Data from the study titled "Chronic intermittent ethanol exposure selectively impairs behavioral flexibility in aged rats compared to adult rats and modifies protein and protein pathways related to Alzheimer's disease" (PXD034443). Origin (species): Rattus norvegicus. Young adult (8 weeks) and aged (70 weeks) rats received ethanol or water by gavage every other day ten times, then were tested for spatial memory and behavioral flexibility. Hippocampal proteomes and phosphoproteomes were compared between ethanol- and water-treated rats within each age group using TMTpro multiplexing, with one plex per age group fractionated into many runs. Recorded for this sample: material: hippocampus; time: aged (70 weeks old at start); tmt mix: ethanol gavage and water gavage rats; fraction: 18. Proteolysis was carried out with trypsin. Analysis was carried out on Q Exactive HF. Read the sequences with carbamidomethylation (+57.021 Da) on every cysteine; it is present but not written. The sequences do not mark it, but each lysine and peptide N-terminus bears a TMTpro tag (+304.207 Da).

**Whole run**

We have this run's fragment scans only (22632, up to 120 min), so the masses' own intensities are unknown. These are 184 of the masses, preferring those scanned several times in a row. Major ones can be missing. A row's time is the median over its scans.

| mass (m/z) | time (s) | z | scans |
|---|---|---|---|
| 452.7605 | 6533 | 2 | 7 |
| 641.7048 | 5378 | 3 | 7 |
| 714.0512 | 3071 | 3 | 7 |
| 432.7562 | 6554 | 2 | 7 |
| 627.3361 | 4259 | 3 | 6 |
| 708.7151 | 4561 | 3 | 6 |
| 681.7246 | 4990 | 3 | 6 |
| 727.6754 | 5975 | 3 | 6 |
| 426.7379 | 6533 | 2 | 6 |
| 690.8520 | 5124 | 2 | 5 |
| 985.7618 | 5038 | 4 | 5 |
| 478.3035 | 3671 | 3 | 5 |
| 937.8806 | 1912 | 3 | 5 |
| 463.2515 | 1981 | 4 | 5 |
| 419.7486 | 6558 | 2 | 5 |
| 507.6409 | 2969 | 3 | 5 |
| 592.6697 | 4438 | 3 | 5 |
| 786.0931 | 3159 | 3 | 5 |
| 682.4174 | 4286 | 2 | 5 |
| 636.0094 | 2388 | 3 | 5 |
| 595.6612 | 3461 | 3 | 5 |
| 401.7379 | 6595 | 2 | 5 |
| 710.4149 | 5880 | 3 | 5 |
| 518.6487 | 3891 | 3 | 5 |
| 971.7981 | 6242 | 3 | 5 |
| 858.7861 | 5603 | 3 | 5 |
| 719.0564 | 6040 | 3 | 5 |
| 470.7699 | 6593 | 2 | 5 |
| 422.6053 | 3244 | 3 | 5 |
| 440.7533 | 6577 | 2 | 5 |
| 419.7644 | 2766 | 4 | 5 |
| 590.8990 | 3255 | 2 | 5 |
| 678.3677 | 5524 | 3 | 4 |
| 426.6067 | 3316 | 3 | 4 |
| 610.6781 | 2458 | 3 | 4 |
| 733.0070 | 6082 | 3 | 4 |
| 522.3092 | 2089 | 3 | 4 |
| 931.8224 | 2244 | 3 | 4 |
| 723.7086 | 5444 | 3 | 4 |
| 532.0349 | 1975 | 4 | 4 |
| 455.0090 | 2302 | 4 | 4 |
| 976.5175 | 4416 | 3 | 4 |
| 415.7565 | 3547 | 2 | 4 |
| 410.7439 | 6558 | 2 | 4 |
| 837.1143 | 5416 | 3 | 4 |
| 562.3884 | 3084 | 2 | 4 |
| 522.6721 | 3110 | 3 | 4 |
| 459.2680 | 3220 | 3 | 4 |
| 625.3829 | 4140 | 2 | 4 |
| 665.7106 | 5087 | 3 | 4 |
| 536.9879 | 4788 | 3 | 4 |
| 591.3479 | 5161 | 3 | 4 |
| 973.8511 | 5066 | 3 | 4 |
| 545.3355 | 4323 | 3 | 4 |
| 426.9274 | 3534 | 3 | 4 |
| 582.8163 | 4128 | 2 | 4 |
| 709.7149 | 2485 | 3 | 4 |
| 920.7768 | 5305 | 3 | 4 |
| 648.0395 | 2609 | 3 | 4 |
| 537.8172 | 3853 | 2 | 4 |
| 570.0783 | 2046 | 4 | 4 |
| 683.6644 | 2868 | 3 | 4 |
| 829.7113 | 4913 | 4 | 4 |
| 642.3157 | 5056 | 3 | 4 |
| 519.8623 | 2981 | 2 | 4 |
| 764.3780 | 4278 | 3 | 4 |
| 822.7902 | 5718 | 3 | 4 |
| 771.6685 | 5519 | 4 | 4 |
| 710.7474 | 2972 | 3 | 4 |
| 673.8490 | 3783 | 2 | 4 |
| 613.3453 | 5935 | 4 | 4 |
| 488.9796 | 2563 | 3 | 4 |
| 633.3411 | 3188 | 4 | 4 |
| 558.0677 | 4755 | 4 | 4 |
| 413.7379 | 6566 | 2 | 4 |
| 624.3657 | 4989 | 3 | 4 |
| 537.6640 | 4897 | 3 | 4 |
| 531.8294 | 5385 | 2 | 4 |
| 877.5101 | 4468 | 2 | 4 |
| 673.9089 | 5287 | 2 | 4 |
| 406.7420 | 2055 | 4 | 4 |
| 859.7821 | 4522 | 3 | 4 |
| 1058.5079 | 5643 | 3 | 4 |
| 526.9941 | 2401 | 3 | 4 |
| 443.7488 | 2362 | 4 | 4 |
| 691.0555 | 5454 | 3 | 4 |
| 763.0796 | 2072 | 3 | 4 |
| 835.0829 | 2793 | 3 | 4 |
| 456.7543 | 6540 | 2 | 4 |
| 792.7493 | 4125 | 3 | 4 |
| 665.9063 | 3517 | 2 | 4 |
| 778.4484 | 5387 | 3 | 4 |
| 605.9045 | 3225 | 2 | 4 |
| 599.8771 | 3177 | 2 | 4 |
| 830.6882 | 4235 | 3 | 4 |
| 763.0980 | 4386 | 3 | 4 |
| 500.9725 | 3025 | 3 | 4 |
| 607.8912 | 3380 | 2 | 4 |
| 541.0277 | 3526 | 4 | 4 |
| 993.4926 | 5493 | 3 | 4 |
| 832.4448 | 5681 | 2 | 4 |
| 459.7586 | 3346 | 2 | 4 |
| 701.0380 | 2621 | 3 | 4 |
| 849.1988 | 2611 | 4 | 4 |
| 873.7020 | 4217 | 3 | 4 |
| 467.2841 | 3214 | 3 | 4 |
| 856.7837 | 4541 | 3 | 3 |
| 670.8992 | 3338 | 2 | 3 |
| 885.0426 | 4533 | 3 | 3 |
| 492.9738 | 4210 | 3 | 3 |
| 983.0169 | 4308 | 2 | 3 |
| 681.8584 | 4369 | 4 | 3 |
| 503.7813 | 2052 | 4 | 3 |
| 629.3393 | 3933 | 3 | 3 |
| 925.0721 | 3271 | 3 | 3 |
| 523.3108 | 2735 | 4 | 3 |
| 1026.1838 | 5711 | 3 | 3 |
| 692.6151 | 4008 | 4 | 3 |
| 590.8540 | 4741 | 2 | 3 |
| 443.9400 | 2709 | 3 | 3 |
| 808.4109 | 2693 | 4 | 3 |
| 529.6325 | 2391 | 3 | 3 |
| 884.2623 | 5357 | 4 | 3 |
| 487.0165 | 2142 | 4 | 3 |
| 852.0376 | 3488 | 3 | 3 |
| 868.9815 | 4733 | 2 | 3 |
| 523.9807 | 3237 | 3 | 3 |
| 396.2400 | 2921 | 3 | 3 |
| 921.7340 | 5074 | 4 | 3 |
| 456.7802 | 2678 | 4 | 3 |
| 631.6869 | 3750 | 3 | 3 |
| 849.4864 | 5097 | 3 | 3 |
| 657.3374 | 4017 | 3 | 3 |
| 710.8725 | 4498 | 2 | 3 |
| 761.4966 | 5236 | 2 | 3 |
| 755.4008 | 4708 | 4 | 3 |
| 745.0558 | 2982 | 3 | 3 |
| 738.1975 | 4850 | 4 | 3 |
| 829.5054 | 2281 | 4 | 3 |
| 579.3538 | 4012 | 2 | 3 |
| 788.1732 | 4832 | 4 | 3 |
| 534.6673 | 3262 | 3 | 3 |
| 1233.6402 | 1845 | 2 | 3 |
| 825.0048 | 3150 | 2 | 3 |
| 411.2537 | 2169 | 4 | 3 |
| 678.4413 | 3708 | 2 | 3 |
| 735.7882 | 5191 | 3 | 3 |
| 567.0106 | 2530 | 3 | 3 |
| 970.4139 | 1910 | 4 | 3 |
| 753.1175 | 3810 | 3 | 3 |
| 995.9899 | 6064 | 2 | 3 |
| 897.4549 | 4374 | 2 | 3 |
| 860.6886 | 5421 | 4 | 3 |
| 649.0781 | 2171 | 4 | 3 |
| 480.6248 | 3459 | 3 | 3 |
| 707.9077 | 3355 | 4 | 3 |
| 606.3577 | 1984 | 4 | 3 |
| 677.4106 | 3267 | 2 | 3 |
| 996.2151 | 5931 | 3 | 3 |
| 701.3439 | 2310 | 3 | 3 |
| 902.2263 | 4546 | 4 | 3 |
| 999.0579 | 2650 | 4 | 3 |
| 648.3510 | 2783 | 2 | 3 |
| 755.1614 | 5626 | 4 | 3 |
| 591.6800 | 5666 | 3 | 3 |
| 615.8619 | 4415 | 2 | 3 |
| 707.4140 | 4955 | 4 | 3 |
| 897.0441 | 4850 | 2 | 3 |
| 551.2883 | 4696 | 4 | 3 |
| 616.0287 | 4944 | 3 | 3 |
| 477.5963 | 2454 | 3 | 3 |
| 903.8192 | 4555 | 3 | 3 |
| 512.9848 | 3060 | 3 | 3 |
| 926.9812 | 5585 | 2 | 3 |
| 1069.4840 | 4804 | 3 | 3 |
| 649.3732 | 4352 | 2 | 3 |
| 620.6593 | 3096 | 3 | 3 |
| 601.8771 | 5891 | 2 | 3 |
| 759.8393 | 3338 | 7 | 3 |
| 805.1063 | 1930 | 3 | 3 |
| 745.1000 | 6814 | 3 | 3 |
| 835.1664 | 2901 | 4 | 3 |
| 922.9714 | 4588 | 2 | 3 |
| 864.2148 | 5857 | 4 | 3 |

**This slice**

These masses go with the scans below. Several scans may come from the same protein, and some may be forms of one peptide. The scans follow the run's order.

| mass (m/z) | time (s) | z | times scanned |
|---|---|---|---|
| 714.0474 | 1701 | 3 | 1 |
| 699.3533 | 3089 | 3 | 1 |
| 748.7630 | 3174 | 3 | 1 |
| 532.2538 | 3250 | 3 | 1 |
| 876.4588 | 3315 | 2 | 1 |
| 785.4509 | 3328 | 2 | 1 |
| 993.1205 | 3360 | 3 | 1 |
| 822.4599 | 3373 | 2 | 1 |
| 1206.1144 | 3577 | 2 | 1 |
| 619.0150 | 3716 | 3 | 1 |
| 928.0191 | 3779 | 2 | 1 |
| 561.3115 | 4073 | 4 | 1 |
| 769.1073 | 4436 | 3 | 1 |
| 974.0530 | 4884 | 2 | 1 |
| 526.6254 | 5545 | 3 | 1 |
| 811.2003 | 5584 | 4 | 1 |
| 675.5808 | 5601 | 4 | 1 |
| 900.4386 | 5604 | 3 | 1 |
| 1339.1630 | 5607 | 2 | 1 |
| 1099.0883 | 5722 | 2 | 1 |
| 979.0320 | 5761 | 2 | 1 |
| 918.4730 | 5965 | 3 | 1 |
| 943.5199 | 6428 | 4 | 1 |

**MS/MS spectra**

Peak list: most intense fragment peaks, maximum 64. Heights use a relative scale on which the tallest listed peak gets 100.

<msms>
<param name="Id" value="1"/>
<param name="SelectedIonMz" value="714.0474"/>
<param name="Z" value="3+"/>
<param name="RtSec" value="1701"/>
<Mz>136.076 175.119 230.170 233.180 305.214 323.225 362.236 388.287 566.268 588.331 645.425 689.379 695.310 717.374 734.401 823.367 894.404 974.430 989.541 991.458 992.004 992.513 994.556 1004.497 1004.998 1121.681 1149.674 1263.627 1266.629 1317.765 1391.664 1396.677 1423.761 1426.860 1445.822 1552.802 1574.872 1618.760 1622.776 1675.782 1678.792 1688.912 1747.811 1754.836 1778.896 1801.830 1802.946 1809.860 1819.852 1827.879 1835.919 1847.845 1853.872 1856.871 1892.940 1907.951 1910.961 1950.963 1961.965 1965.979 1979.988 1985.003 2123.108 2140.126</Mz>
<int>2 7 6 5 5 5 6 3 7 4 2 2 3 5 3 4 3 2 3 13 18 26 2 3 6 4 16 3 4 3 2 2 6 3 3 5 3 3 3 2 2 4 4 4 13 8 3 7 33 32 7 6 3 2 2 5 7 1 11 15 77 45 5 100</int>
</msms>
Call: GPEEKPAQENNYR
How sure: 99%
Protein: Sodium-dependent phosphate transporter 2 (Slc20a2, Q63488)
Identified fragments: 175.119 -> y1, 566.268 -> y4, 695.310 -> y5, 823.367 -> y6, 894.404 -> y7, 991.458 -> y8, 1423.761 -> y9, 1552.802 -> y10, 1778.896 -> y12, 362.236 -> b1, 588.331 -> b3, 717.374 -> b4, 1149.674 -> b5, 1317.765 -> b7, 1445.822 -> b8, 1574.872 -> b9, 1688.912 -> b10, 1802.946 -> b11, 974.430 -> y8-NH3, 689.379 -> a4, 1121.681 -> a5, 2140.126 -> precursor, 136.076 -> Imm-Y, 305.214 -> intact tag

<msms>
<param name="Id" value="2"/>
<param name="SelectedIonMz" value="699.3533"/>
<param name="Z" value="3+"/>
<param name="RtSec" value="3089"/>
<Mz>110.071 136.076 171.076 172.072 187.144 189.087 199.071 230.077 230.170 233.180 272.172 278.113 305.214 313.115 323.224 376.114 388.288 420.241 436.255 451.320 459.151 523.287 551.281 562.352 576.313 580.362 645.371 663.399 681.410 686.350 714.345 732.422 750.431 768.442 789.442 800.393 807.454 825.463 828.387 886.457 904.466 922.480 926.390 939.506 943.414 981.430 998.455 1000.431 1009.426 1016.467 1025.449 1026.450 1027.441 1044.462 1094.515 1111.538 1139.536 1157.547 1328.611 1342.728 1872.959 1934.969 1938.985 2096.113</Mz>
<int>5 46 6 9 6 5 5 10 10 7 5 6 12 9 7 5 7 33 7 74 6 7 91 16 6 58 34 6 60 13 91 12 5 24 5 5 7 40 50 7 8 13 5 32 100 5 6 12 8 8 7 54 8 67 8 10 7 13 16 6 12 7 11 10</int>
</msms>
Call: DMYNDTLNGSTEK
How sure: 99%
Protein: KH domain-containing RNA-binding protein QKI (Qki, Q91XU1)
Identified fragments: 451.320 -> y1, 580.362 -> y2, 681.410 -> y3, 768.442 -> y4, 825.463 -> y5, 939.506 -> y6, 420.241 -> b1, 551.281 -> b2, 714.345 -> b3, 828.387 -> b4, 943.414 -> b5, 1044.462 -> b6, 1157.547 -> b7, 1328.611 -> b9, 562.352 -> y2-H2O, 663.399 -> y3-H2O, 750.431 -> y4-H2O, 807.454 -> y5-H2O, 922.480 -> y6-NH3, 926.390 -> b5-NH3, 1026.450 -> b6-H2O, 1027.441 -> b6-NH3, 1139.536 -> b7-H2O, 523.287 -> a2, 686.350 -> a3, 800.393 -> a4, 1016.467 -> a6, 171.076 -> internal-ST-H2O, 172.072 -> internal-NG, 189.087 -> internal-ST, 230.077 -> internal-ND, 278.113 -> internal-YN, 136.076 -> Imm-Y, 305.214 -> intact tag

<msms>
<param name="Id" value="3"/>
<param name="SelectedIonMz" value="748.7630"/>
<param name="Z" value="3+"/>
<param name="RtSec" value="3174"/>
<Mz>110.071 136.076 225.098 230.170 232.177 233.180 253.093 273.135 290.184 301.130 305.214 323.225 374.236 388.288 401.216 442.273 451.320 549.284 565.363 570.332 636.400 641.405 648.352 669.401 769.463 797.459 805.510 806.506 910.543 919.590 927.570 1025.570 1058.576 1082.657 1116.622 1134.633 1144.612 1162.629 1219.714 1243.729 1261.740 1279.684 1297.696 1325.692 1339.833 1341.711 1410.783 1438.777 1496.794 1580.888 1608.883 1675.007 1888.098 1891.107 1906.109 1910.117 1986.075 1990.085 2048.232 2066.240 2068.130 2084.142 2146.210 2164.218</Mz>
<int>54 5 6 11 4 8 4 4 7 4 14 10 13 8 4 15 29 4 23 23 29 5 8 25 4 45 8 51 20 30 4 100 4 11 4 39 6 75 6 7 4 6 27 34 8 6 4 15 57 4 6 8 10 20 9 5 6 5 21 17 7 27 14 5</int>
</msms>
Call: HQVQIDHYLGLANK
How sure: 99%
Protein: Reticulon-4 (Rtn4, Q9JK11)
Identified fragments: 451.320 -> y1, 565.363 -> y2, 636.400 -> y3, 806.506 -> y5, 919.590 -> y6, 1082.657 -> y7, 1219.714 -> y8, 442.273 -> b1, 570.332 -> b2, 669.401 -> b3, 797.459 -> b4, 910.543 -> b5, 1025.570 -> b6, 1162.629 -> b7, 1325.692 -> b8, 1438.777 -> b9, 1608.883 -> b11, 1144.612 -> b7-H2O, 641.405 -> a3, 769.463 -> a4, 1134.633 -> a7, 1297.696 -> a8, 1410.783 -> a9, 1580.888 -> a11, 225.098 -> internal-DH-CO, 253.093 -> internal-DH, 273.135 -> internal-HY-CO, 301.130 -> internal-HY, 110.071 -> Imm-H, 136.076 -> Imm-Y, 305.214 -> intact tag

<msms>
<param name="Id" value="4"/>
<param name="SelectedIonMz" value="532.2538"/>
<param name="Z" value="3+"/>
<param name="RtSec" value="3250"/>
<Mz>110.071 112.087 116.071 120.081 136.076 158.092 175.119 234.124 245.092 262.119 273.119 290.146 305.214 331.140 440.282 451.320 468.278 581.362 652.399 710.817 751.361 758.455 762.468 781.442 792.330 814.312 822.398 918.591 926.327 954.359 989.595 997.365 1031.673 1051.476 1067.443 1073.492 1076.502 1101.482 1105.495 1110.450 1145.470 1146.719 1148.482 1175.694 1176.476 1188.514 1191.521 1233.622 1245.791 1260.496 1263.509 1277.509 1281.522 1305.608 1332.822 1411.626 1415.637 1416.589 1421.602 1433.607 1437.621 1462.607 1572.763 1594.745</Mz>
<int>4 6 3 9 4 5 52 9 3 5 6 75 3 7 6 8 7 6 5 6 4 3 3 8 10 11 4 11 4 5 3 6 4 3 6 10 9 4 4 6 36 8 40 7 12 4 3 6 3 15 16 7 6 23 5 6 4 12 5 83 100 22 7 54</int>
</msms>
Call: YLAEVACGDDR with a sodium ion in place of a proton (+21.982 Da); the site is not settled
How sure: 90%
Protein: 14-3-3 protein theta (Ywhaq, P68255)
Identified fragments: 175.119 -> y1, 290.146 -> y2, 814.312 -> y7, 468.278 -> b1, 581.362 -> b2, 652.399 -> b3, 781.442 -> b4, 1305.608 -> b9, 158.092 -> y1-NH3, 273.119 -> y2-NH3, 926.327 -> y8-NH3, 997.365 -> y9-NH3, 1110.450 -> y10-NH3, 440.282 -> a1, 1594.745 -> precursor, 112.087 -> Imm-R-NH3, 136.076 -> Imm-Y, 305.214 -> intact tag

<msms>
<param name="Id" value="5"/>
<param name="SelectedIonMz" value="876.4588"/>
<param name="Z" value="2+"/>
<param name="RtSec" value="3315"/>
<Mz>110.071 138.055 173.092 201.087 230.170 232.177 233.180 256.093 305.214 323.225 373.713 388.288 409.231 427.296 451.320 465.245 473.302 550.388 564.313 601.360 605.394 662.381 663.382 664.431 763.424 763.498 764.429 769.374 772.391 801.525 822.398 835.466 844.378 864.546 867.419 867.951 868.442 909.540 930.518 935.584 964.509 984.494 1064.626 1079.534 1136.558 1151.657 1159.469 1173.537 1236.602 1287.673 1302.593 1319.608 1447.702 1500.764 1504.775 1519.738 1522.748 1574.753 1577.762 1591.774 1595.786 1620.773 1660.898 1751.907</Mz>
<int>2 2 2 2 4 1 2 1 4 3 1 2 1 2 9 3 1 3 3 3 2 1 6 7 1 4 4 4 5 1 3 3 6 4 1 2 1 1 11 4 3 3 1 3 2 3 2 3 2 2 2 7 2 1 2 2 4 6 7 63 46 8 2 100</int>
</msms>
Call: CLEDSLEQK, carrying a sodium ion in place of a proton (+21.982 Da) at an undetermined site
How sure: 30%
Runners-up: anything else (70%)
Protein: Reticulon-4 (Rtn4, Q9JK11), if the peptide is right
Identified fragments: 451.320 -> y1, 930.518 -> y5, 1287.673 -> y8, 465.245 -> b1, 822.398 -> b4, 1173.537 -> b7, 867.951 -> precursor-NH3²⁺, 1751.907 -> precursor, 305.214 -> intact tag

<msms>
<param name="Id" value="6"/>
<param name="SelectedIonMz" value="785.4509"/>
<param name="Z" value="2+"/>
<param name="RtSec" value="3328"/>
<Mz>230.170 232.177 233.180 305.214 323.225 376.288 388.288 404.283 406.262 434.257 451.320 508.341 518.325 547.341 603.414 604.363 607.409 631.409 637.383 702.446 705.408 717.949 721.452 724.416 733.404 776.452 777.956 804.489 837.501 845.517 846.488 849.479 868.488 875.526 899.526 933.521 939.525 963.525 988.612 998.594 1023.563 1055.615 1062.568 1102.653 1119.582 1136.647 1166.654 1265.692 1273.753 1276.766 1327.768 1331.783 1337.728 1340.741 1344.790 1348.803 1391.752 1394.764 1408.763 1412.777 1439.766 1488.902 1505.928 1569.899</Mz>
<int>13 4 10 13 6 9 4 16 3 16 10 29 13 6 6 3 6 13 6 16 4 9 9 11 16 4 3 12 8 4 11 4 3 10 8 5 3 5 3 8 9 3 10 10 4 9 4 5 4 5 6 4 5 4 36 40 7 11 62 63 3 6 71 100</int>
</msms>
Call: ELGELSEGK
How sure: 99%
Protein: 15-oxoprostaglandin 13-reductase (Ptgr3, D4A264)
Identified fragments: 451.320 -> y1, 508.341 -> y2, 637.383 -> y3, 724.416 -> y4, 837.501 -> y5, 1023.563 -> y7, 1136.647 -> y8, 434.257 -> b1, 547.341 -> b2, 604.363 -> b3, 733.404 -> b4, 846.488 -> b5, 933.521 -> b6, 1062.568 -> b7, 1119.582 -> b8, 406.262 -> a1, 705.408 -> a4, 776.452 -> precursor-H2O²⁺, 1569.899 -> precursor, 305.214 -> intact tag
Further peaks fit a co-eluting peptide: VNLAM[+15.9949]NVGK/2 at m/z 785.47, with 518.325 -> b2, 607.409 -> y3, 631.409 -> b3, 702.446 -> b4, 721.452 -> y4, 849.479 -> b5, 868.488 -> y5, 939.525 -> y6, 963.525 -> b6, 1166.654 -> y8

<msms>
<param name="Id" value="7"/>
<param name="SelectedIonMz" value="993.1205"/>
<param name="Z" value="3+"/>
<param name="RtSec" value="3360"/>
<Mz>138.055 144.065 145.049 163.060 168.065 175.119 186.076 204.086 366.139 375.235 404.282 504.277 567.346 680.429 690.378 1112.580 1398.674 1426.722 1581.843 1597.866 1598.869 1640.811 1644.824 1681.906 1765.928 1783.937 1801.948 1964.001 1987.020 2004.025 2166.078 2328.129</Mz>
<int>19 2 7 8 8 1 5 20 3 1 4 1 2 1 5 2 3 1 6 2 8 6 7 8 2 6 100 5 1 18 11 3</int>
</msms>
Call: VYIN[+1378.4757]DSVELSR
How sure: 90%
Protein: Cathepsin F (Ctsf, Q499S6)
Identified fragments: 175.119 -> y1, 375.235 -> y3, 504.277 -> y4, 690.378 -> y6, 404.282 -> b1, 567.346 -> b2, 680.429 -> b3, 138.055 -> ox HexNAc fragment, 144.065 -> ox HexNAc fragment, 168.065 -> ox HexNAc-2H2O, 186.076 -> ox HexNAc-H2O, 204.086 -> ox HexNAc, 366.139 -> ox HexHexNAc, 1598.869 -> Y0, 1801.948 -> Y1

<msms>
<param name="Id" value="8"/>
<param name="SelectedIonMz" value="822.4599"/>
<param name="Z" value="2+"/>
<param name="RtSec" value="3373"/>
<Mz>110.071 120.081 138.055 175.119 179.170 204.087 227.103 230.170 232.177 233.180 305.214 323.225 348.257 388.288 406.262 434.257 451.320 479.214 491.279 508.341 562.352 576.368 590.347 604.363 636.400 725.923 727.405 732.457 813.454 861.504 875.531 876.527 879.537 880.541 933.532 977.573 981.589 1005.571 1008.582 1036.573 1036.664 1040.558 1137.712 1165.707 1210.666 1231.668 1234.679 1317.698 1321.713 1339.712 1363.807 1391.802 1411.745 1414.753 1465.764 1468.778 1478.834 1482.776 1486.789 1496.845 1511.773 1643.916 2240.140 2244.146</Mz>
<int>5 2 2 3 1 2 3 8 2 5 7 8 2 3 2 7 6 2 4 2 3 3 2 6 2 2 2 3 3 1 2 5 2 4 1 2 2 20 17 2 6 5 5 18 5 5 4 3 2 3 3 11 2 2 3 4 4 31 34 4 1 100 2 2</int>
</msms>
Call: EGIKEPESF
How sure: 99%
Protein: Reticulon-4 (Rtn4, Q9JK11)
Identified fragments: 479.214 -> y4, 1040.558 -> y6, 1210.666 -> y8, 434.257 -> b1, 491.279 -> b2, 604.363 -> b3, 1036.664 -> b4, 1165.707 -> b5, 1391.802 -> b7, 1478.834 -> b8, 406.262 -> a1, 576.368 -> a3, 1137.712 -> a5, 1363.807 -> a7, 813.454 -> precursor-H2O²⁺, 1643.916 -> precursor, 120.081 -> Imm-F, 305.214 -> intact tag

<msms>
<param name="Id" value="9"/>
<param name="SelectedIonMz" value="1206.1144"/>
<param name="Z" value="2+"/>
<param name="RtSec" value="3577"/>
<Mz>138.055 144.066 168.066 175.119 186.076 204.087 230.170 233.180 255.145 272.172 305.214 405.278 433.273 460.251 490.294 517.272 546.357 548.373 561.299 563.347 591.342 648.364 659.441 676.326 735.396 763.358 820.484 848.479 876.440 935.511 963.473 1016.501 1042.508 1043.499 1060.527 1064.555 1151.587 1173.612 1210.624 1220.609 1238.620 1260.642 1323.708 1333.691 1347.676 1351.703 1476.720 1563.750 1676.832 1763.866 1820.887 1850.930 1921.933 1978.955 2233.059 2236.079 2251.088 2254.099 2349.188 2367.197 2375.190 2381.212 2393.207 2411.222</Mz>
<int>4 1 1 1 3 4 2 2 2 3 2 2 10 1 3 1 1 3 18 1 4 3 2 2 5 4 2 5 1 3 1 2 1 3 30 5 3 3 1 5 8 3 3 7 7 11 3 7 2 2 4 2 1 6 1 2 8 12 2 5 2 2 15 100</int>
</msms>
Call: QGTGSLSESSIPSISDTSTPR
How sure: 99%
Protein: Voltage-dependent R-type calcium channel subunit alpha-1E (Cacna1e, Q07652)
Identified fragments: 175.119 -> y1, 272.172 -> y2, 460.251 -> y4, 561.299 -> y5, 676.326 -> y6, 763.358 -> y7, 876.440 -> y8, 963.473 -> y9, 1060.527 -> y10, 1173.612 -> y11, 1260.642 -> y12, 1347.676 -> y13, 1476.720 -> y14, 1563.750 -> y15, 1676.832 -> y16, 1763.866 -> y17, 1820.887 -> y18, 1921.933 -> y19, 1978.955 -> y20, 433.273 -> b1, 490.294 -> b2, 591.342 -> b3, 648.364 -> b4, 735.396 -> b5, 848.479 -> b6, 935.511 -> b7, 1064.555 -> b8, 1151.587 -> b9, 1238.620 -> b10, 1351.703 -> b11, 1850.930 -> b16, 255.145 -> y2-NH3, 1042.508 -> y10-H2O, 1043.499 -> y10-NH3, 1220.609 -> b10-H2O, 1333.691 -> b11-H2O, 405.278 -> a1, 563.347 -> a3, 820.484 -> a6, 1210.624 -> a10, 1323.708 -> a11, 2411.222 -> precursor, 305.214 -> intact tag

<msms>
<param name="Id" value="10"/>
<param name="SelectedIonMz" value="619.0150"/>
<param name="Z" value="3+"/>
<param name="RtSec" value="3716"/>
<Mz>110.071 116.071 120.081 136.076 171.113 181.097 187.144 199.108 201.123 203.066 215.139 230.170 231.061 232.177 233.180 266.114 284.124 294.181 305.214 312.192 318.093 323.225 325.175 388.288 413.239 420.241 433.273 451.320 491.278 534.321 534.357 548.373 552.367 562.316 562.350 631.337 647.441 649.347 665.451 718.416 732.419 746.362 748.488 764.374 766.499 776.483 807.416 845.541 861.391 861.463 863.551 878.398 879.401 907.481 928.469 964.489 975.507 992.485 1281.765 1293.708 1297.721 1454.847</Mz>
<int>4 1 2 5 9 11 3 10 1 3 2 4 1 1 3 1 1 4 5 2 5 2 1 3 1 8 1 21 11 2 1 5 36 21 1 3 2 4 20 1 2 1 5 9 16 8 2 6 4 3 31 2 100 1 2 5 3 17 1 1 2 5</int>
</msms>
Call: DAASN[+0.9840]DIPTLTK
How sure: 99%
Protein: Reticulon-4 (Rtn4, Q9JK11)
Identified fragments: 451.320 -> y1, 552.367 -> y2, 665.451 -> y3, 766.499 -> y4, 863.551 -> y5, 420.241 -> b1, 491.278 -> b2, 562.316 -> b3, 649.347 -> b4, 764.374 -> b5, 879.401 -> b6, 992.485 -> b7, 534.357 -> y2-H2O, 647.441 -> y3-H2O, 748.488 -> y4-H2O, 845.541 -> y5-H2O, 631.337 -> b4-H2O, 746.362 -> b5-H2O, 861.391 -> b6-H2O, 534.321 -> a3, 964.489 -> a7, 171.113 -> internal-PT-CO, 181.097 -> internal-PT-H2O, 187.144 -> internal-TL-CO, 199.108 -> internal-PT, 203.066 -> internal-SN[+0.9840], 215.139 -> internal-TL, 231.061 -> internal-N[+0.9840]D, 294.181 -> internal-IPT-H2O, 312.192 -> internal-IPT, 318.093 -> internal-SN[+0.9840]D, 413.239 -> internal-PTLT, 305.214 -> intact tag

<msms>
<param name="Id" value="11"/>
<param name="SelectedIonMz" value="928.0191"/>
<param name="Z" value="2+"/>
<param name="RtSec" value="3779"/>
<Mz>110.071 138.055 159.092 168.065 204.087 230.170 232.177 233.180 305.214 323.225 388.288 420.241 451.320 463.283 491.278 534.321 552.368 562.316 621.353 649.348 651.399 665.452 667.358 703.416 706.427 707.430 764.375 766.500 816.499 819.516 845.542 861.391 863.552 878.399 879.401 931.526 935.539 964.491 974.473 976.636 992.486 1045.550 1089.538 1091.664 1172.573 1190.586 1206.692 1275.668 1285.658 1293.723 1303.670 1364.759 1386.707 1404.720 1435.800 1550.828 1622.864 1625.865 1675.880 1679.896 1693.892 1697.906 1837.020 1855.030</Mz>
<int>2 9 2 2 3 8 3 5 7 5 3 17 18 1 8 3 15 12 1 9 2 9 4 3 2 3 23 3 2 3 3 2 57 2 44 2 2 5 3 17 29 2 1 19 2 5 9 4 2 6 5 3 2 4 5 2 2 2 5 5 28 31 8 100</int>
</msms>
Same neutral mass as scan 10, in a different charge state. The peaks in common include scan 10's b5, b6, b7, y1, y2, y3, y4 and y5.
Call: DAASN[+0.9840]DIPTLTK
How sure: 99%
Protein: Reticulon-4 (Rtn4, Q9JK11)
Identified fragments: 451.320 -> y1, 552.368 -> y2, 665.452 -> y3, 766.500 -> y4, 863.552 -> y5, 976.636 -> y6, 1091.664 -> y7, 1206.692 -> y8, 1293.723 -> y9, 1364.759 -> y10, 1435.800 -> y11, 420.241 -> b1, 491.278 -> b2, 562.316 -> b3, 649.348 -> b4, 764.375 -> b5, 879.401 -> b6, 992.486 -> b7, 1089.538 -> b8, 1190.586 -> b9, 1303.670 -> b10, 1404.720 -> b11, 845.542 -> y5-H2O, 861.391 -> b6-H2O, 974.473 -> b7-H2O, 1172.573 -> b9-H2O, 1285.658 -> b10-H2O, 1386.707 -> b11-H2O, 463.283 -> a2, 534.321 -> a3, 621.353 -> a4, 964.491 -> a7, 1275.668 -> a10, 1855.030 -> precursor, 305.214 -> intact tag

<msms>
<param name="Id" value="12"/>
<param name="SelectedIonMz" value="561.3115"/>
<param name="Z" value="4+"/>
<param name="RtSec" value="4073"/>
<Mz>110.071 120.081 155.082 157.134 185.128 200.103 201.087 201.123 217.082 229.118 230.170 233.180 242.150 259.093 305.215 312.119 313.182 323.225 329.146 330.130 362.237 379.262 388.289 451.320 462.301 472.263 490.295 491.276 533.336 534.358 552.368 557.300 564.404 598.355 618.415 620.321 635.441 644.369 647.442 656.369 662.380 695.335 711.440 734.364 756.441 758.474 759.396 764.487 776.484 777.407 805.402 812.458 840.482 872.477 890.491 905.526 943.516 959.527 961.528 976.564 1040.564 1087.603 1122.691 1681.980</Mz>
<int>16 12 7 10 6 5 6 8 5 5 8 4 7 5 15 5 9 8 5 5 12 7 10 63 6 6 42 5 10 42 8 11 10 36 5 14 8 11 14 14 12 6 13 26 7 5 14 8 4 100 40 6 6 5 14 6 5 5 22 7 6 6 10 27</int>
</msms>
Call: GQATDIAIQAEEIM[+15.9949]K
How sure: 99%
Protein: ATP-dependent Clp protease proteolytic subunit (Clpp, A6KQT9)
Identified fragments: 451.320 -> y1, 598.355 -> y2, 711.440 -> y3, 840.482 -> y4, 1040.564 -> y6, 362.237 -> b1, 490.295 -> b2, 662.380 -> b4, 777.407 -> b5, 890.491 -> b6, 961.528 -> b7, 534.358 -> y2-CH4SO, 647.442 -> y3-CH4SO, 776.484 -> y4-CH4SO, 905.526 -> y5-CH4SO, 976.564 -> y6-CH4SO, 644.369 -> b4-H2O, 759.396 -> b5-H2O, 872.477 -> b6-H2O, 943.516 -> b7-H2O, 462.301 -> a2, 533.336 -> a3, 157.134 -> internal-IA-CO, 185.128 -> internal-IA, 200.103 -> internal-QA, 201.087 -> internal-AE, 201.123 -> internal-DI-CO, 217.082 -> internal-TD, 229.118 -> internal-DI, 242.150 -> internal-IQ, 259.093 -> internal-EE, 312.119 -> internal-AEE-H2O, 329.146 -> internal-QAE, 330.130 -> internal-AEE, 305.215 -> intact tag

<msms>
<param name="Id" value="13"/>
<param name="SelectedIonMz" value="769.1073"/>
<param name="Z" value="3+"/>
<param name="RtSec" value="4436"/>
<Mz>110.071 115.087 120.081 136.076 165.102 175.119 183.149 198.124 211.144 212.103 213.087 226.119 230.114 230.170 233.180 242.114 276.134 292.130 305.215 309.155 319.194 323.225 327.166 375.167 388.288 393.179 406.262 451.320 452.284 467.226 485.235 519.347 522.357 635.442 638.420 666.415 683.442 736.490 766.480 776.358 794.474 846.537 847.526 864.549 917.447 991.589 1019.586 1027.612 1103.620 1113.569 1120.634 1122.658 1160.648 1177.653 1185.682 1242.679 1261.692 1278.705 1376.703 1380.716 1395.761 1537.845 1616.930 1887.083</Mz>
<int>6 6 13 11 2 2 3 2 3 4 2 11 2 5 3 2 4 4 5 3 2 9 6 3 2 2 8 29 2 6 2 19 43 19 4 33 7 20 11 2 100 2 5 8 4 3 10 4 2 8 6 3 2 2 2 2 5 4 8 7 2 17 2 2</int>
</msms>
Call: TLFQPQTGTYQTLAK
How sure: 99%
Protein: SEC24 homolog C, COPII coat complex component (Sec24c, A0A0G2K626)
Identified fragments: 451.320 -> y1, 522.357 -> y2, 635.442 -> y3, 736.490 -> y4, 864.549 -> y5, 1027.612 -> y6, 1185.682 -> y8, 406.262 -> b1, 519.347 -> b2, 666.415 -> b3, 794.474 -> b4, 1019.586 -> b6, 1120.634 -> b7, 1177.653 -> b8, 1278.705 -> b9, 846.537 -> y5-H2O, 847.526 -> y5-NH3, 638.420 -> a3, 766.480 -> a4, 991.589 -> a6, 198.124 -> internal-QP-CO, 212.103 -> internal-QT-H2O, 226.119 -> internal-QP, 230.114 -> internal-QT, 276.134 -> internal-FQ, 292.130 -> internal-YQ, 309.155 -> internal-PQT-H2O, 327.166 -> internal-PQT, 375.167 -> internal-TYQ-H2O, 393.179 -> internal-TYQ, 485.235 -> internal-PQTGT, 120.081 -> Imm-F, 136.076 -> Imm-Y, 305.215 -> intact tag

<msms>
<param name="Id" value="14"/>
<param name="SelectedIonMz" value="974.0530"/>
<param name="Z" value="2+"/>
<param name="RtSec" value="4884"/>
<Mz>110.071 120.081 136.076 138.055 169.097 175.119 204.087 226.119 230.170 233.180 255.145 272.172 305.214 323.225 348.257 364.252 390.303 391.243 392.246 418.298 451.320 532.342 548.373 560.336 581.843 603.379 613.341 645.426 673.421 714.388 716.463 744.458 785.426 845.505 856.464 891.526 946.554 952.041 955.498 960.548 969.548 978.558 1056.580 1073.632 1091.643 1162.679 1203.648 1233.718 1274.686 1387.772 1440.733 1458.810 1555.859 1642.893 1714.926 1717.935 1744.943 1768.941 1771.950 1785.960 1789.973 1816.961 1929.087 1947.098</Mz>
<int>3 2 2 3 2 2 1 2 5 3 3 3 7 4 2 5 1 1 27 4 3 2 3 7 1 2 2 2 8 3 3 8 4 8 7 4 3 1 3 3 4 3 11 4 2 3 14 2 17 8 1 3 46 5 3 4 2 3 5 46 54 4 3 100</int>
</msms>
Call: SPALAFSLAATAQAAPR
How sure: 99%
Protein: KH domain-containing RNA-binding protein QKI (Qki, Q91XU1)
Identified fragments: 175.119 -> y1, 272.172 -> y2, 613.341 -> y6, 714.388 -> y7, 785.426 -> y8, 856.464 -> y9, 969.548 -> y10, 1056.580 -> y11, 1203.648 -> y12, 1274.686 -> y13, 1387.772 -> y14, 1458.810 -> y15, 1555.859 -> y16, 392.246 -> b1, 560.336 -> b3, 673.421 -> b4, 744.458 -> b5, 891.526 -> b6, 978.558 -> b7, 1091.643 -> b8, 1162.679 -> b9, 1233.718 -> b10, 255.145 -> y2-NH3, 960.548 -> b7-H2O, 1073.632 -> b8-H2O, 364.252 -> a1, 532.342 -> a3, 645.426 -> a4, 716.463 -> a5, 1947.098 -> precursor, 169.097 -> internal-PA, 120.081 -> Imm-F, 305.214 -> intact tag

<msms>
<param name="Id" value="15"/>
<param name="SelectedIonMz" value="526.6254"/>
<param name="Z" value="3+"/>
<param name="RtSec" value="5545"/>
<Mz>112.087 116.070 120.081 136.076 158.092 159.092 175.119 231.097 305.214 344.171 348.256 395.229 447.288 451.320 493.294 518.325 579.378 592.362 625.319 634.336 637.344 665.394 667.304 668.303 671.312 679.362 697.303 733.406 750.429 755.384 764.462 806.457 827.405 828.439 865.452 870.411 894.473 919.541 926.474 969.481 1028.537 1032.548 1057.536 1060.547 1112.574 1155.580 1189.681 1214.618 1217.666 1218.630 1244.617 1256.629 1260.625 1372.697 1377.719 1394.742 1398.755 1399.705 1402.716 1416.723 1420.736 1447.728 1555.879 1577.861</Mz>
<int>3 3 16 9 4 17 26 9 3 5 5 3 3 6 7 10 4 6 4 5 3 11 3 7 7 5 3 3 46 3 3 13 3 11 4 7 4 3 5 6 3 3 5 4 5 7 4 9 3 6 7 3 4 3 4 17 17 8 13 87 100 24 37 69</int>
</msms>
Call: TSVVDLLYWR + a sodium ion in place of a proton (+21.982 Da) (site open)
How sure: 90%
Protein: Reticulon-4 (Rtn4, Q9JK11)
Identified fragments: 175.119 -> y1, 637.344 -> y4, 750.429 -> y5, 493.294 -> b2, 592.362 -> b3, 828.439 -> b5, 1217.666 -> b8, 158.092 -> y1-NH3, 344.171 -> y2-NH3, 733.406 -> y5-NH3, 870.411 -> y6-NH3, 969.481 -> y7-NH3, 1155.580 -> y9-NH3, 1189.681 -> a8, 1577.861 -> precursor, 112.087 -> Imm-R-NH3, 136.076 -> Imm-Y, 159.092 -> Imm-W, 305.214 -> intact tag

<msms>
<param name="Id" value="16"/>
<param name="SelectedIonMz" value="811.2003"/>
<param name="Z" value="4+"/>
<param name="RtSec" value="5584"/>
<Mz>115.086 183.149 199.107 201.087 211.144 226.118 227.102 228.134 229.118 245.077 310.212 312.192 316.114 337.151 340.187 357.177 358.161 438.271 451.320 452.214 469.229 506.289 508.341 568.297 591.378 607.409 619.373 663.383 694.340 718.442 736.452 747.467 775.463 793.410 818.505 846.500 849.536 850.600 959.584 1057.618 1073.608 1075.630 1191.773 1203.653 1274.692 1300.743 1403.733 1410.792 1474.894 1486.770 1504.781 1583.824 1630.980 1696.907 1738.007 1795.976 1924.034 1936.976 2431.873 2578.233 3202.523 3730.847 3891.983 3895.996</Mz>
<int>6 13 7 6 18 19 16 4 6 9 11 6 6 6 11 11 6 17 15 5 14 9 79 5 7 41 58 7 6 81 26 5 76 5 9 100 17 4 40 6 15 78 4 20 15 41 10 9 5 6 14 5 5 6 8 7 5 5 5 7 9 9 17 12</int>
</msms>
Call: GSGLVGALDEAETPLVQPQPELEVGK
How sure: 99%
Protein: Voltage-dependent R-type calcium channel subunit alpha-1E (Cacna1e, Q07652)
Identified fragments: 451.320 -> y1, 508.341 -> y2, 607.409 -> y3, 736.452 -> y4, 849.536 -> y5, 1075.630 -> y7, 1300.743 -> y9, 1738.007 -> y13, 506.289 -> b3, 619.373 -> b4, 718.442 -> b5, 775.463 -> b6, 846.500 -> b7, 959.584 -> b8, 1203.653 -> b10, 1274.692 -> b11, 1403.733 -> b12, 1504.781 -> b13, 1057.618 -> y7-H2O, 1410.792 -> y10-H2O, 1486.770 -> b13-H2O, 1583.824 -> b14-H2O, 1696.907 -> b15-H2O, 1795.976 -> b16-H2O, 1924.034 -> b17-H2O, 591.378 -> a4, 747.467 -> a6, 818.505 -> a7, 183.149 -> internal-PL-CO, 199.107 -> internal-TP, 201.087 -> internal-EA, 211.144 -> internal-PL, 226.118 -> internal-QP, 227.102 -> internal-PE, 228.134 -> internal-VQ, 229.118 -> internal-LD, 245.077 -> internal-DE, 310.212 -> internal-PLV, 312.192 -> internal-TPL, 316.114 -> internal-DEA, 340.187 -> internal-PEL, 357.177 -> internal-GALD, 358.161 -> internal-LDE, 438.271 -> internal-PLVQ, 452.214 -> internal-PQPE, 469.229 -> internal-PELE, 568.297 -> internal-PELEV, 663.383 -> internal-PLVQPQ, 694.340 -> internal-PQPELE

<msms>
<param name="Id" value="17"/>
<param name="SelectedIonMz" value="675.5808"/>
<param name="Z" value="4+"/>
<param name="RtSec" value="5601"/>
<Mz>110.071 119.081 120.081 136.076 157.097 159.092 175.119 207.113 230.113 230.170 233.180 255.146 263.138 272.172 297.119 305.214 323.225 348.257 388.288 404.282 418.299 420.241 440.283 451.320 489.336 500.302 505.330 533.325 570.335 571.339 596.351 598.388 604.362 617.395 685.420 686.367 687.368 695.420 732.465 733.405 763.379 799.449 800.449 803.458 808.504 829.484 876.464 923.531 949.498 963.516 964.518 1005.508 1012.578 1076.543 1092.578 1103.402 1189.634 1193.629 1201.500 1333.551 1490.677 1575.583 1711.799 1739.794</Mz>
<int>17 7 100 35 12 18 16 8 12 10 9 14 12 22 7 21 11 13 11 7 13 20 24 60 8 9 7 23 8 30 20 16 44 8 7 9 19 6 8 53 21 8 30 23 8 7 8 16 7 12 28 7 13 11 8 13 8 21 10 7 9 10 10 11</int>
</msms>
Call: DLAEFSELEYSEMGSSFK plus a sodium ion in place of a proton (+21.982 Da), site not determined
How sure: 90%
Protein: Reticulon-4 (Rtn4, Q9JK11)
Identified fragments: 451.320 -> y1, 598.388 -> y2, 685.420 -> y3, 1490.677 -> y10, 420.241 -> b1, 533.325 -> b2, 604.362 -> b3, 733.405 -> b4, 1739.794 -> b12, 949.498 -> b6-H2O, 505.330 -> a2, 1711.799 -> a12, 120.081 -> Imm-F, 136.076 -> Imm-Y, 305.214 -> intact tag

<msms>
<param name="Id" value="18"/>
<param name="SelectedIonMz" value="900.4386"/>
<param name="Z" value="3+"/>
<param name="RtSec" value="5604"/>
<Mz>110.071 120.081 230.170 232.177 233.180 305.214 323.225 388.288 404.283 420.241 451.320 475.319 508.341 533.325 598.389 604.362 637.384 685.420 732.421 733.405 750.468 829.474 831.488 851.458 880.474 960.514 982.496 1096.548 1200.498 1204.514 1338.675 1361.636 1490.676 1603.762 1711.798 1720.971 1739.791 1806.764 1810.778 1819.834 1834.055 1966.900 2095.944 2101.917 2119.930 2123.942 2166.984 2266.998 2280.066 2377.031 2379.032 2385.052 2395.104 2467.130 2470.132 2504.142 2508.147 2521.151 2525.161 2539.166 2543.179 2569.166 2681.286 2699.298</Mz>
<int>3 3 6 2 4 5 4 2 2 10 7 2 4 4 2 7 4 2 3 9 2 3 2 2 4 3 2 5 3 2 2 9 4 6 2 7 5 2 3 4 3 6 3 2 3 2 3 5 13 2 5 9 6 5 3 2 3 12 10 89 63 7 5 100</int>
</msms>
The same neutral mass and time as scan 17, whose b2, b3, b4, b12, y2, y3 and y10 recur. So it is probably the same peptide, although on its own this scan gives no match.
Call: not identified

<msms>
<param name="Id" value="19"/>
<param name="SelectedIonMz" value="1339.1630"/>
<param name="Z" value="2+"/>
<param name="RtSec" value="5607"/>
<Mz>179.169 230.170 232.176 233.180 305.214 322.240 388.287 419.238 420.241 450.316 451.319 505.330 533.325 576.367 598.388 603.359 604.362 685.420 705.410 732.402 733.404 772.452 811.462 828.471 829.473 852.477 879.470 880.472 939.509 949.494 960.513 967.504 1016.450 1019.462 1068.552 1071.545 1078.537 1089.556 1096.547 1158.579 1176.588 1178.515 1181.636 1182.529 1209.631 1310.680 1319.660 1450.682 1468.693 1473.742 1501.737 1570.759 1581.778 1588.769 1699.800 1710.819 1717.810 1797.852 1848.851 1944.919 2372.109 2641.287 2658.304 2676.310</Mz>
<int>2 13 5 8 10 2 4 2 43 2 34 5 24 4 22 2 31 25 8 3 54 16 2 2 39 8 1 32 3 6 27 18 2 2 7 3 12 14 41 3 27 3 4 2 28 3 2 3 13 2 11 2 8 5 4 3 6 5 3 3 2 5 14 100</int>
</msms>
Against scan 17, the neutral mass is about 21.98 Da lighter. The peaks in common include that scan's b1, b2, b3, b4, y1, y2 and y3. Shifted by that mass: that scan's b12 to 1717.810, y10 to 1468.693.
Call: DLAEFSELEYSEMGSSFK
How sure: 99%
Protein: Reticulon-4 (Rtn4, Q9JK11)
Identified fragments: 451.319 -> y1, 598.388 -> y2, 685.420 -> y3, 772.452 -> y4, 829.473 -> y5, 960.513 -> y6, 1089.556 -> y7, 1176.588 -> y8, 1468.693 -> y10, 1581.778 -> y11, 1710.819 -> y12, 1797.852 -> y13, 1944.919 -> y14, 420.241 -> b1, 533.325 -> b2, 604.362 -> b3, 733.404 -> b4, 880.472 -> b5, 967.504 -> b6, 1096.547 -> b7, 1209.631 -> b8, 1501.737 -> b10, 1588.769 -> b11, 1717.810 -> b12, 1848.851 -> b13, 811.462 -> y5-H2O, 1071.545 -> y7-H2O, 1158.579 -> y8-H2O, 1450.682 -> y10-H2O, 949.494 -> b6-H2O, 1078.537 -> b7-H2O, 1570.759 -> b11-H2O, 1699.800 -> b12-H2O, 505.330 -> a2, 576.367 -> a3, 705.410 -> a4, 852.477 -> a5, 939.509 -> a6, 1068.552 -> a7, 1181.636 -> a8, 1473.742 -> a10, 305.214 -> intact tag

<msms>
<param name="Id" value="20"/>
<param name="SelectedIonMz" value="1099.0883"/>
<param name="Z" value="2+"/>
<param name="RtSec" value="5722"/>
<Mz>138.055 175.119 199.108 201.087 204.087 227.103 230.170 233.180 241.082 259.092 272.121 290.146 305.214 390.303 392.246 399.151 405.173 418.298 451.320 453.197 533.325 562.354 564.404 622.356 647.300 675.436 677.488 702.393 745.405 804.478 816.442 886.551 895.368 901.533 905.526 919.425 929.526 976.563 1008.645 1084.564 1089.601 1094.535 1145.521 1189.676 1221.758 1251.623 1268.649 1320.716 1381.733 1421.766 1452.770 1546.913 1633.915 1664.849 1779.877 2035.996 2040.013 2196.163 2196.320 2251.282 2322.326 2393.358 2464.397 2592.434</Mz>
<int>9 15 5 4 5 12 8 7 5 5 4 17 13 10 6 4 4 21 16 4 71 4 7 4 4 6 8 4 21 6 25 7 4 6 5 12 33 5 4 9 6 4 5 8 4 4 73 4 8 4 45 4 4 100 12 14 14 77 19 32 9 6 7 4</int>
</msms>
Call: IDPDAIPSPIQVIEDDR
How sure: 50%
Runners-up: LDPDAIPSPIQVIEDDR (50%)
Protein: SEC24 homolog C, COPII coat complex component (Sec24c, A0A0G2K626)
Identified fragments, taking the likeliest candidate: 175.119 -> y1, 290.146 -> y2, 405.173 -> y3, 647.300 -> y5, 1084.564 -> y9, 1268.649 -> y11, 1381.733 -> y12, 1452.770 -> y13, 1664.849 -> y15, 1779.877 -> y16, 418.298 -> b1, 533.325 -> b2, 745.405 -> b4, 816.442 -> b5, 929.526 -> b6, 1251.623 -> y11-NH3, 390.303 -> a1, 901.533 -> a6, 399.151 -> internal-DPDA, 622.356 -> internal-PSPIQV, 305.214 -> intact tag

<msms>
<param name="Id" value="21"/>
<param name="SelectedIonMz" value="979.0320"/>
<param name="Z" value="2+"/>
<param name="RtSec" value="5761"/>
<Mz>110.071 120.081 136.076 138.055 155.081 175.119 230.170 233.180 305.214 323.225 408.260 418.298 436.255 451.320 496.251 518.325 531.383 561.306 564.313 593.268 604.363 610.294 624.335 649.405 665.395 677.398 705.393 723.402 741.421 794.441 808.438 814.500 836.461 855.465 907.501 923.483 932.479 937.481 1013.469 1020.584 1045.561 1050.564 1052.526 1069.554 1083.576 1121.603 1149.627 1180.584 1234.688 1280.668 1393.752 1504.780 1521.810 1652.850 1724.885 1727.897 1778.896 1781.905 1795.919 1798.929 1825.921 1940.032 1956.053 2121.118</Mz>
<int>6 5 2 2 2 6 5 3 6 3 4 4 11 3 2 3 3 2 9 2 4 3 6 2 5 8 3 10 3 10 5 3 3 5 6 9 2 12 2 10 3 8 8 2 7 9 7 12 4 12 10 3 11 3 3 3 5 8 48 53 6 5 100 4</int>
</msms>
Call: MQLMELAILNGTYR
How sure: 99%
Protein: KH domain-containing RNA-binding protein QKI (Qki, Q91XU1)
Identified fragments: 175.119 -> y1, 496.251 -> y4, 610.294 -> y5, 836.461 -> y7, 907.501 -> y8, 1020.584 -> y9, 1149.627 -> y10, 1280.668 -> y11, 1393.752 -> y12, 1521.810 -> y13, 436.255 -> b1, 564.313 -> b2, 677.398 -> b3, 808.438 -> b4, 937.481 -> b5, 1050.564 -> b6, 1121.603 -> b7, 1234.688 -> b8, 593.268 -> y5-NH3, 1504.780 -> y13-NH3, 408.260 -> a1, 649.405 -> a3, 136.076 -> Imm-Y, 305.214 -> intact tag

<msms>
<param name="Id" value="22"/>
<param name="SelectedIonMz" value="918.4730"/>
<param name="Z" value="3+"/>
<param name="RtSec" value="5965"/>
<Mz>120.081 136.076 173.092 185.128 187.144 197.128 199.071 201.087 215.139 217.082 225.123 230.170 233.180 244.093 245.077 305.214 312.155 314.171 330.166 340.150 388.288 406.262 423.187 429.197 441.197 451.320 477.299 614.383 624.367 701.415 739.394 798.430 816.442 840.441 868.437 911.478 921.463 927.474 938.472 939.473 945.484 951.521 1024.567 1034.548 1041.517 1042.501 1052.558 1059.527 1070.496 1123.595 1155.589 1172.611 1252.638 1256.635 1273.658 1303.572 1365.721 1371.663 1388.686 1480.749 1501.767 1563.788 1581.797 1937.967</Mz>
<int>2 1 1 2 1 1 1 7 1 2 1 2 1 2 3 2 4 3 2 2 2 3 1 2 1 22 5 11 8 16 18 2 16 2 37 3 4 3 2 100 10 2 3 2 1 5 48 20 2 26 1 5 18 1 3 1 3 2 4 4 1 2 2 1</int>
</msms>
Call: TAFDEAIAELDTLNEDSYK
How sure: 99%
Protein: 14-3-3 protein theta (Ywhaq, P68255)
Identified fragments: 451.320 -> y1, 614.383 -> y2, 701.415 -> y3, 816.442 -> y4, 945.484 -> y5, 1059.527 -> y6, 1172.611 -> y7, 1273.658 -> y8, 1388.686 -> y9, 1501.767 -> y10, 406.262 -> b1, 477.299 -> b2, 624.367 -> b3, 739.394 -> b4, 868.437 -> b5, 939.473 -> b6, 1052.558 -> b7, 1123.595 -> b8, 1252.638 -> b9, 1365.721 -> b10, 1480.749 -> b11, 1581.797 -> b12, 1937.967 -> b15, 798.430 -> y4-H2O, 927.474 -> y5-H2O, 1041.517 -> y6-H2O, 1042.501 -> y6-NH3, 1155.589 -> y7-NH3, 1256.635 -> y8-NH3, 1371.663 -> y9-NH3, 921.463 -> b6-H2O, 1034.548 -> b7-H2O, 1563.788 -> b12-H2O, 840.441 -> a5, 911.478 -> a6, 1024.567 -> a7, 173.092 -> internal-EA-CO, 185.128 -> internal-AI, 187.144 -> internal-TL-CO, 197.128 -> internal-TL-H2O, 199.071 -> internal-DT-H2O, 201.087 -> internal-EA, 215.139 -> internal-TL, 217.082 -> internal-DT, 244.093 -> internal-NE, 245.077 -> internal-DE, 312.155 -> internal-LDT-H2O, 314.171 -> internal-EAI, 330.166 -> internal-LDT, 429.197 -> internal-DEAI, 120.081 -> Imm-F, 136.076 -> Imm-Y, 305.214 -> intact tag

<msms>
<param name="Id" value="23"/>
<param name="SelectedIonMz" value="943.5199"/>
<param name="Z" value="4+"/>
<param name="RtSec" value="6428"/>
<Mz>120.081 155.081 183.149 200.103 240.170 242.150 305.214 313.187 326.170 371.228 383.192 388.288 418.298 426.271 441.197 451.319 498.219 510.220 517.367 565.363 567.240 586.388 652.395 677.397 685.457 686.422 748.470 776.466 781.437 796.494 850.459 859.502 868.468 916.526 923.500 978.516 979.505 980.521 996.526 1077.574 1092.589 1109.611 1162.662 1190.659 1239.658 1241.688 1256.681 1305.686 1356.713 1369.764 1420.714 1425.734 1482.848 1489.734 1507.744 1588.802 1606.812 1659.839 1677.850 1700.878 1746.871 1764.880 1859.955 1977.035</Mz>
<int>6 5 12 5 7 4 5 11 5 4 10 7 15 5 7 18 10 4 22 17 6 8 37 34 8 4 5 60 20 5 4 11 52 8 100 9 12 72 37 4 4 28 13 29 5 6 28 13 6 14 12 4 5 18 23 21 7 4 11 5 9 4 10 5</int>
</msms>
Call: IVCVM[+15.9949]GPIDDSVASLVIAQLLFLQSESNK
How sure: 99%
Protein: ATP-dependent Clp protease proteolytic subunit (Clpp, A6KQT9)
Identified fragments: 451.319 -> y1, 565.363 -> y2, 652.395 -> y3, 781.437 -> y4, 868.468 -> y5, 996.526 -> y6, 1109.611 -> y7, 1256.681 -> y8, 1369.764 -> y9, 1482.848 -> y10, 418.298 -> b1, 517.367 -> b2, 677.397 -> b3, 776.466 -> b4, 923.500 -> b5, 980.521 -> b6, 1077.574 -> b7, 1190.659 -> b8, 1305.686 -> b9, 1420.714 -> b10, 1507.744 -> b11, 1606.812 -> b12, 1677.850 -> b13, 1764.880 -> b14, 1977.035 -> b16, 850.459 -> y5-H2O, 978.516 -> y6-H2O, 979.505 -> y6-NH3, 1092.589 -> y7-NH3, 1239.658 -> y8-NH3, 859.502 -> b5-CH4SO, 916.526 -> b6-CH4SO, 1241.688 -> b9-CH4SO, 1356.713 -> b10-CH4SO, 1489.734 -> b11-H2O, 1588.802 -> b12-H2O, 1659.839 -> b13-H2O, 1700.878 -> b14-CH4SO, 1746.871 -> b14-H2O, 1859.955 -> b15-H2O, 748.470 -> a4, 1162.662 -> a8, 155.081 -> internal-GP, 200.103 -> internal-AQ, 242.150 -> internal-QL, 313.187 -> internal-IAQ, 326.170 -> internal-PID, 371.228 -> internal-VASL, 383.192 -> internal-GPID, 426.271 -> internal-IAQL, 441.197 -> internal-PIDD, 120.081 -> Imm-F, 305.214 -> intact tag

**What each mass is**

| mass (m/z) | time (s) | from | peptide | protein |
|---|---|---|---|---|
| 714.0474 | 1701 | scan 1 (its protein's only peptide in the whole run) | GPEEKPAQENNYR | Slc20a2 (rests on one peptide) |
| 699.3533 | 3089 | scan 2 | DMYNDTLNGSTEK | Qki |
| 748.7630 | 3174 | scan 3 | HQVQIDHYLGLANK | Rtn4 |
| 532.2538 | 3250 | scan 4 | YLAEVACGDDR, carrying a sodium ion in place of a proton (+21.982 Da) at an undetermined site | Ywhaq |
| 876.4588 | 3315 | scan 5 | CLEDSLEQK plus a sodium ion in place of a proton (+21.982 Da), site not determined (only a guess) | Rtn4, if the peptide is right |
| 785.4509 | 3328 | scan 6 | ELGELSEGK | Ptgr3 |
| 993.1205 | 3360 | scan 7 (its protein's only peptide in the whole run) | VYIN[+1378.4757]DSVELSR | Ctsf (rests on one peptide) |
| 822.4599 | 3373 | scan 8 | EGIKEPESF | Rtn4 |
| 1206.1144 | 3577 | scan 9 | QGTGSLSESSIPSISDTSTPR | Cacna1e |
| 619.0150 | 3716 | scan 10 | DAASN[+0.9840]DIPTLTK | Rtn4 |
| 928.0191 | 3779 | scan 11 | DAASN[+0.9840]DIPTLTK | Rtn4 |
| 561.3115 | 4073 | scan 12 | GQATDIAIQAEEIM[+15.9949]K | Clpp |
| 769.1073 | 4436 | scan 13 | TLFQPQTGTYQTLAK | Sec24c |
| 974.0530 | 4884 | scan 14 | SPALAFSLAATAQAAPR | Qki |
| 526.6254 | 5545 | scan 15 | TSVVDLLYWR and a sodium ion in place of a proton (+21.982 Da), position not fixed by the fragments | Rtn4 |
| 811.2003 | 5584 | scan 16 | GSGLVGALDEAETPLVQPQPELEVGK | Cacna1e |
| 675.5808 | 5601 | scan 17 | DLAEFSELEYSEMGSSFK with a sodium ion in place of a proton (+21.982 Da); the site is not settled | Rtn4 |
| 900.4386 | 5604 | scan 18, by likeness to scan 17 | DLAEFSELEYSEMGSSFK + a sodium ion in place of a proton (+21.982 Da) (site open) | Rtn4 |
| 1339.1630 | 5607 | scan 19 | DLAEFSELEYSEMGSSFK | Rtn4 |
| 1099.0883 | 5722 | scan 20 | IDPDAIPSPIQVIEDDR (I or L uncertain) | Sec24c |
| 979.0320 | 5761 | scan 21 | MQLMELAILNGTYR | Qki |
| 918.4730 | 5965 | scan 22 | TAFDEAIAELDTLNEDSYK | Ywhaq |
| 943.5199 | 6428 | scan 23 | IVCVM[+15.9949]GPIDDSVASLVIAQLLFLQSESNK | Clpp |

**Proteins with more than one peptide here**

- Scans 2, 14 and 21: 3 peptides of KH domain-containing RNA-binding protein QKI (Qki, Q91XU1). These scans cover residues 55-67, 192-205 and 211-227 of its 341 residues.
- Scans 3, 8, 10, 11, 15, 17 and 19: 5 peptides of Reticulon-4 (Rtn4, Q9JK11). These scans cover residues 276-293, 652-660, 787-798, 974-983 and 1129-1142 of its 1163 residues. Scan 5 may belong here too.
- Scans 4 and 22: 2 peptides of 14-3-3 protein theta (Ywhaq, P68255). These scans cover residues 128-138 and 194-212 of its 245 residues.
- Scans 9 and 16: 2 peptides of Voltage-dependent R-type calcium channel subunit alpha-1E (Cacna1e, Q07652). These scans cover residues 944-969 and 2042-2062 of its 2222 residues.
- Scans 12 and 23: 2 peptides of ATP-dependent Clp protease proteolytic subunit (Clpp, A6KQT9). These scans cover residues 141-169 and 243-257 of its 333 residues.
- Scans 13 and 20: 2 peptides of SEC24 homolog C, COPII coat complex component (Sec24c, A0A0G2K626). These scans cover residues 345-361 and 695-709 of its 1118 residues.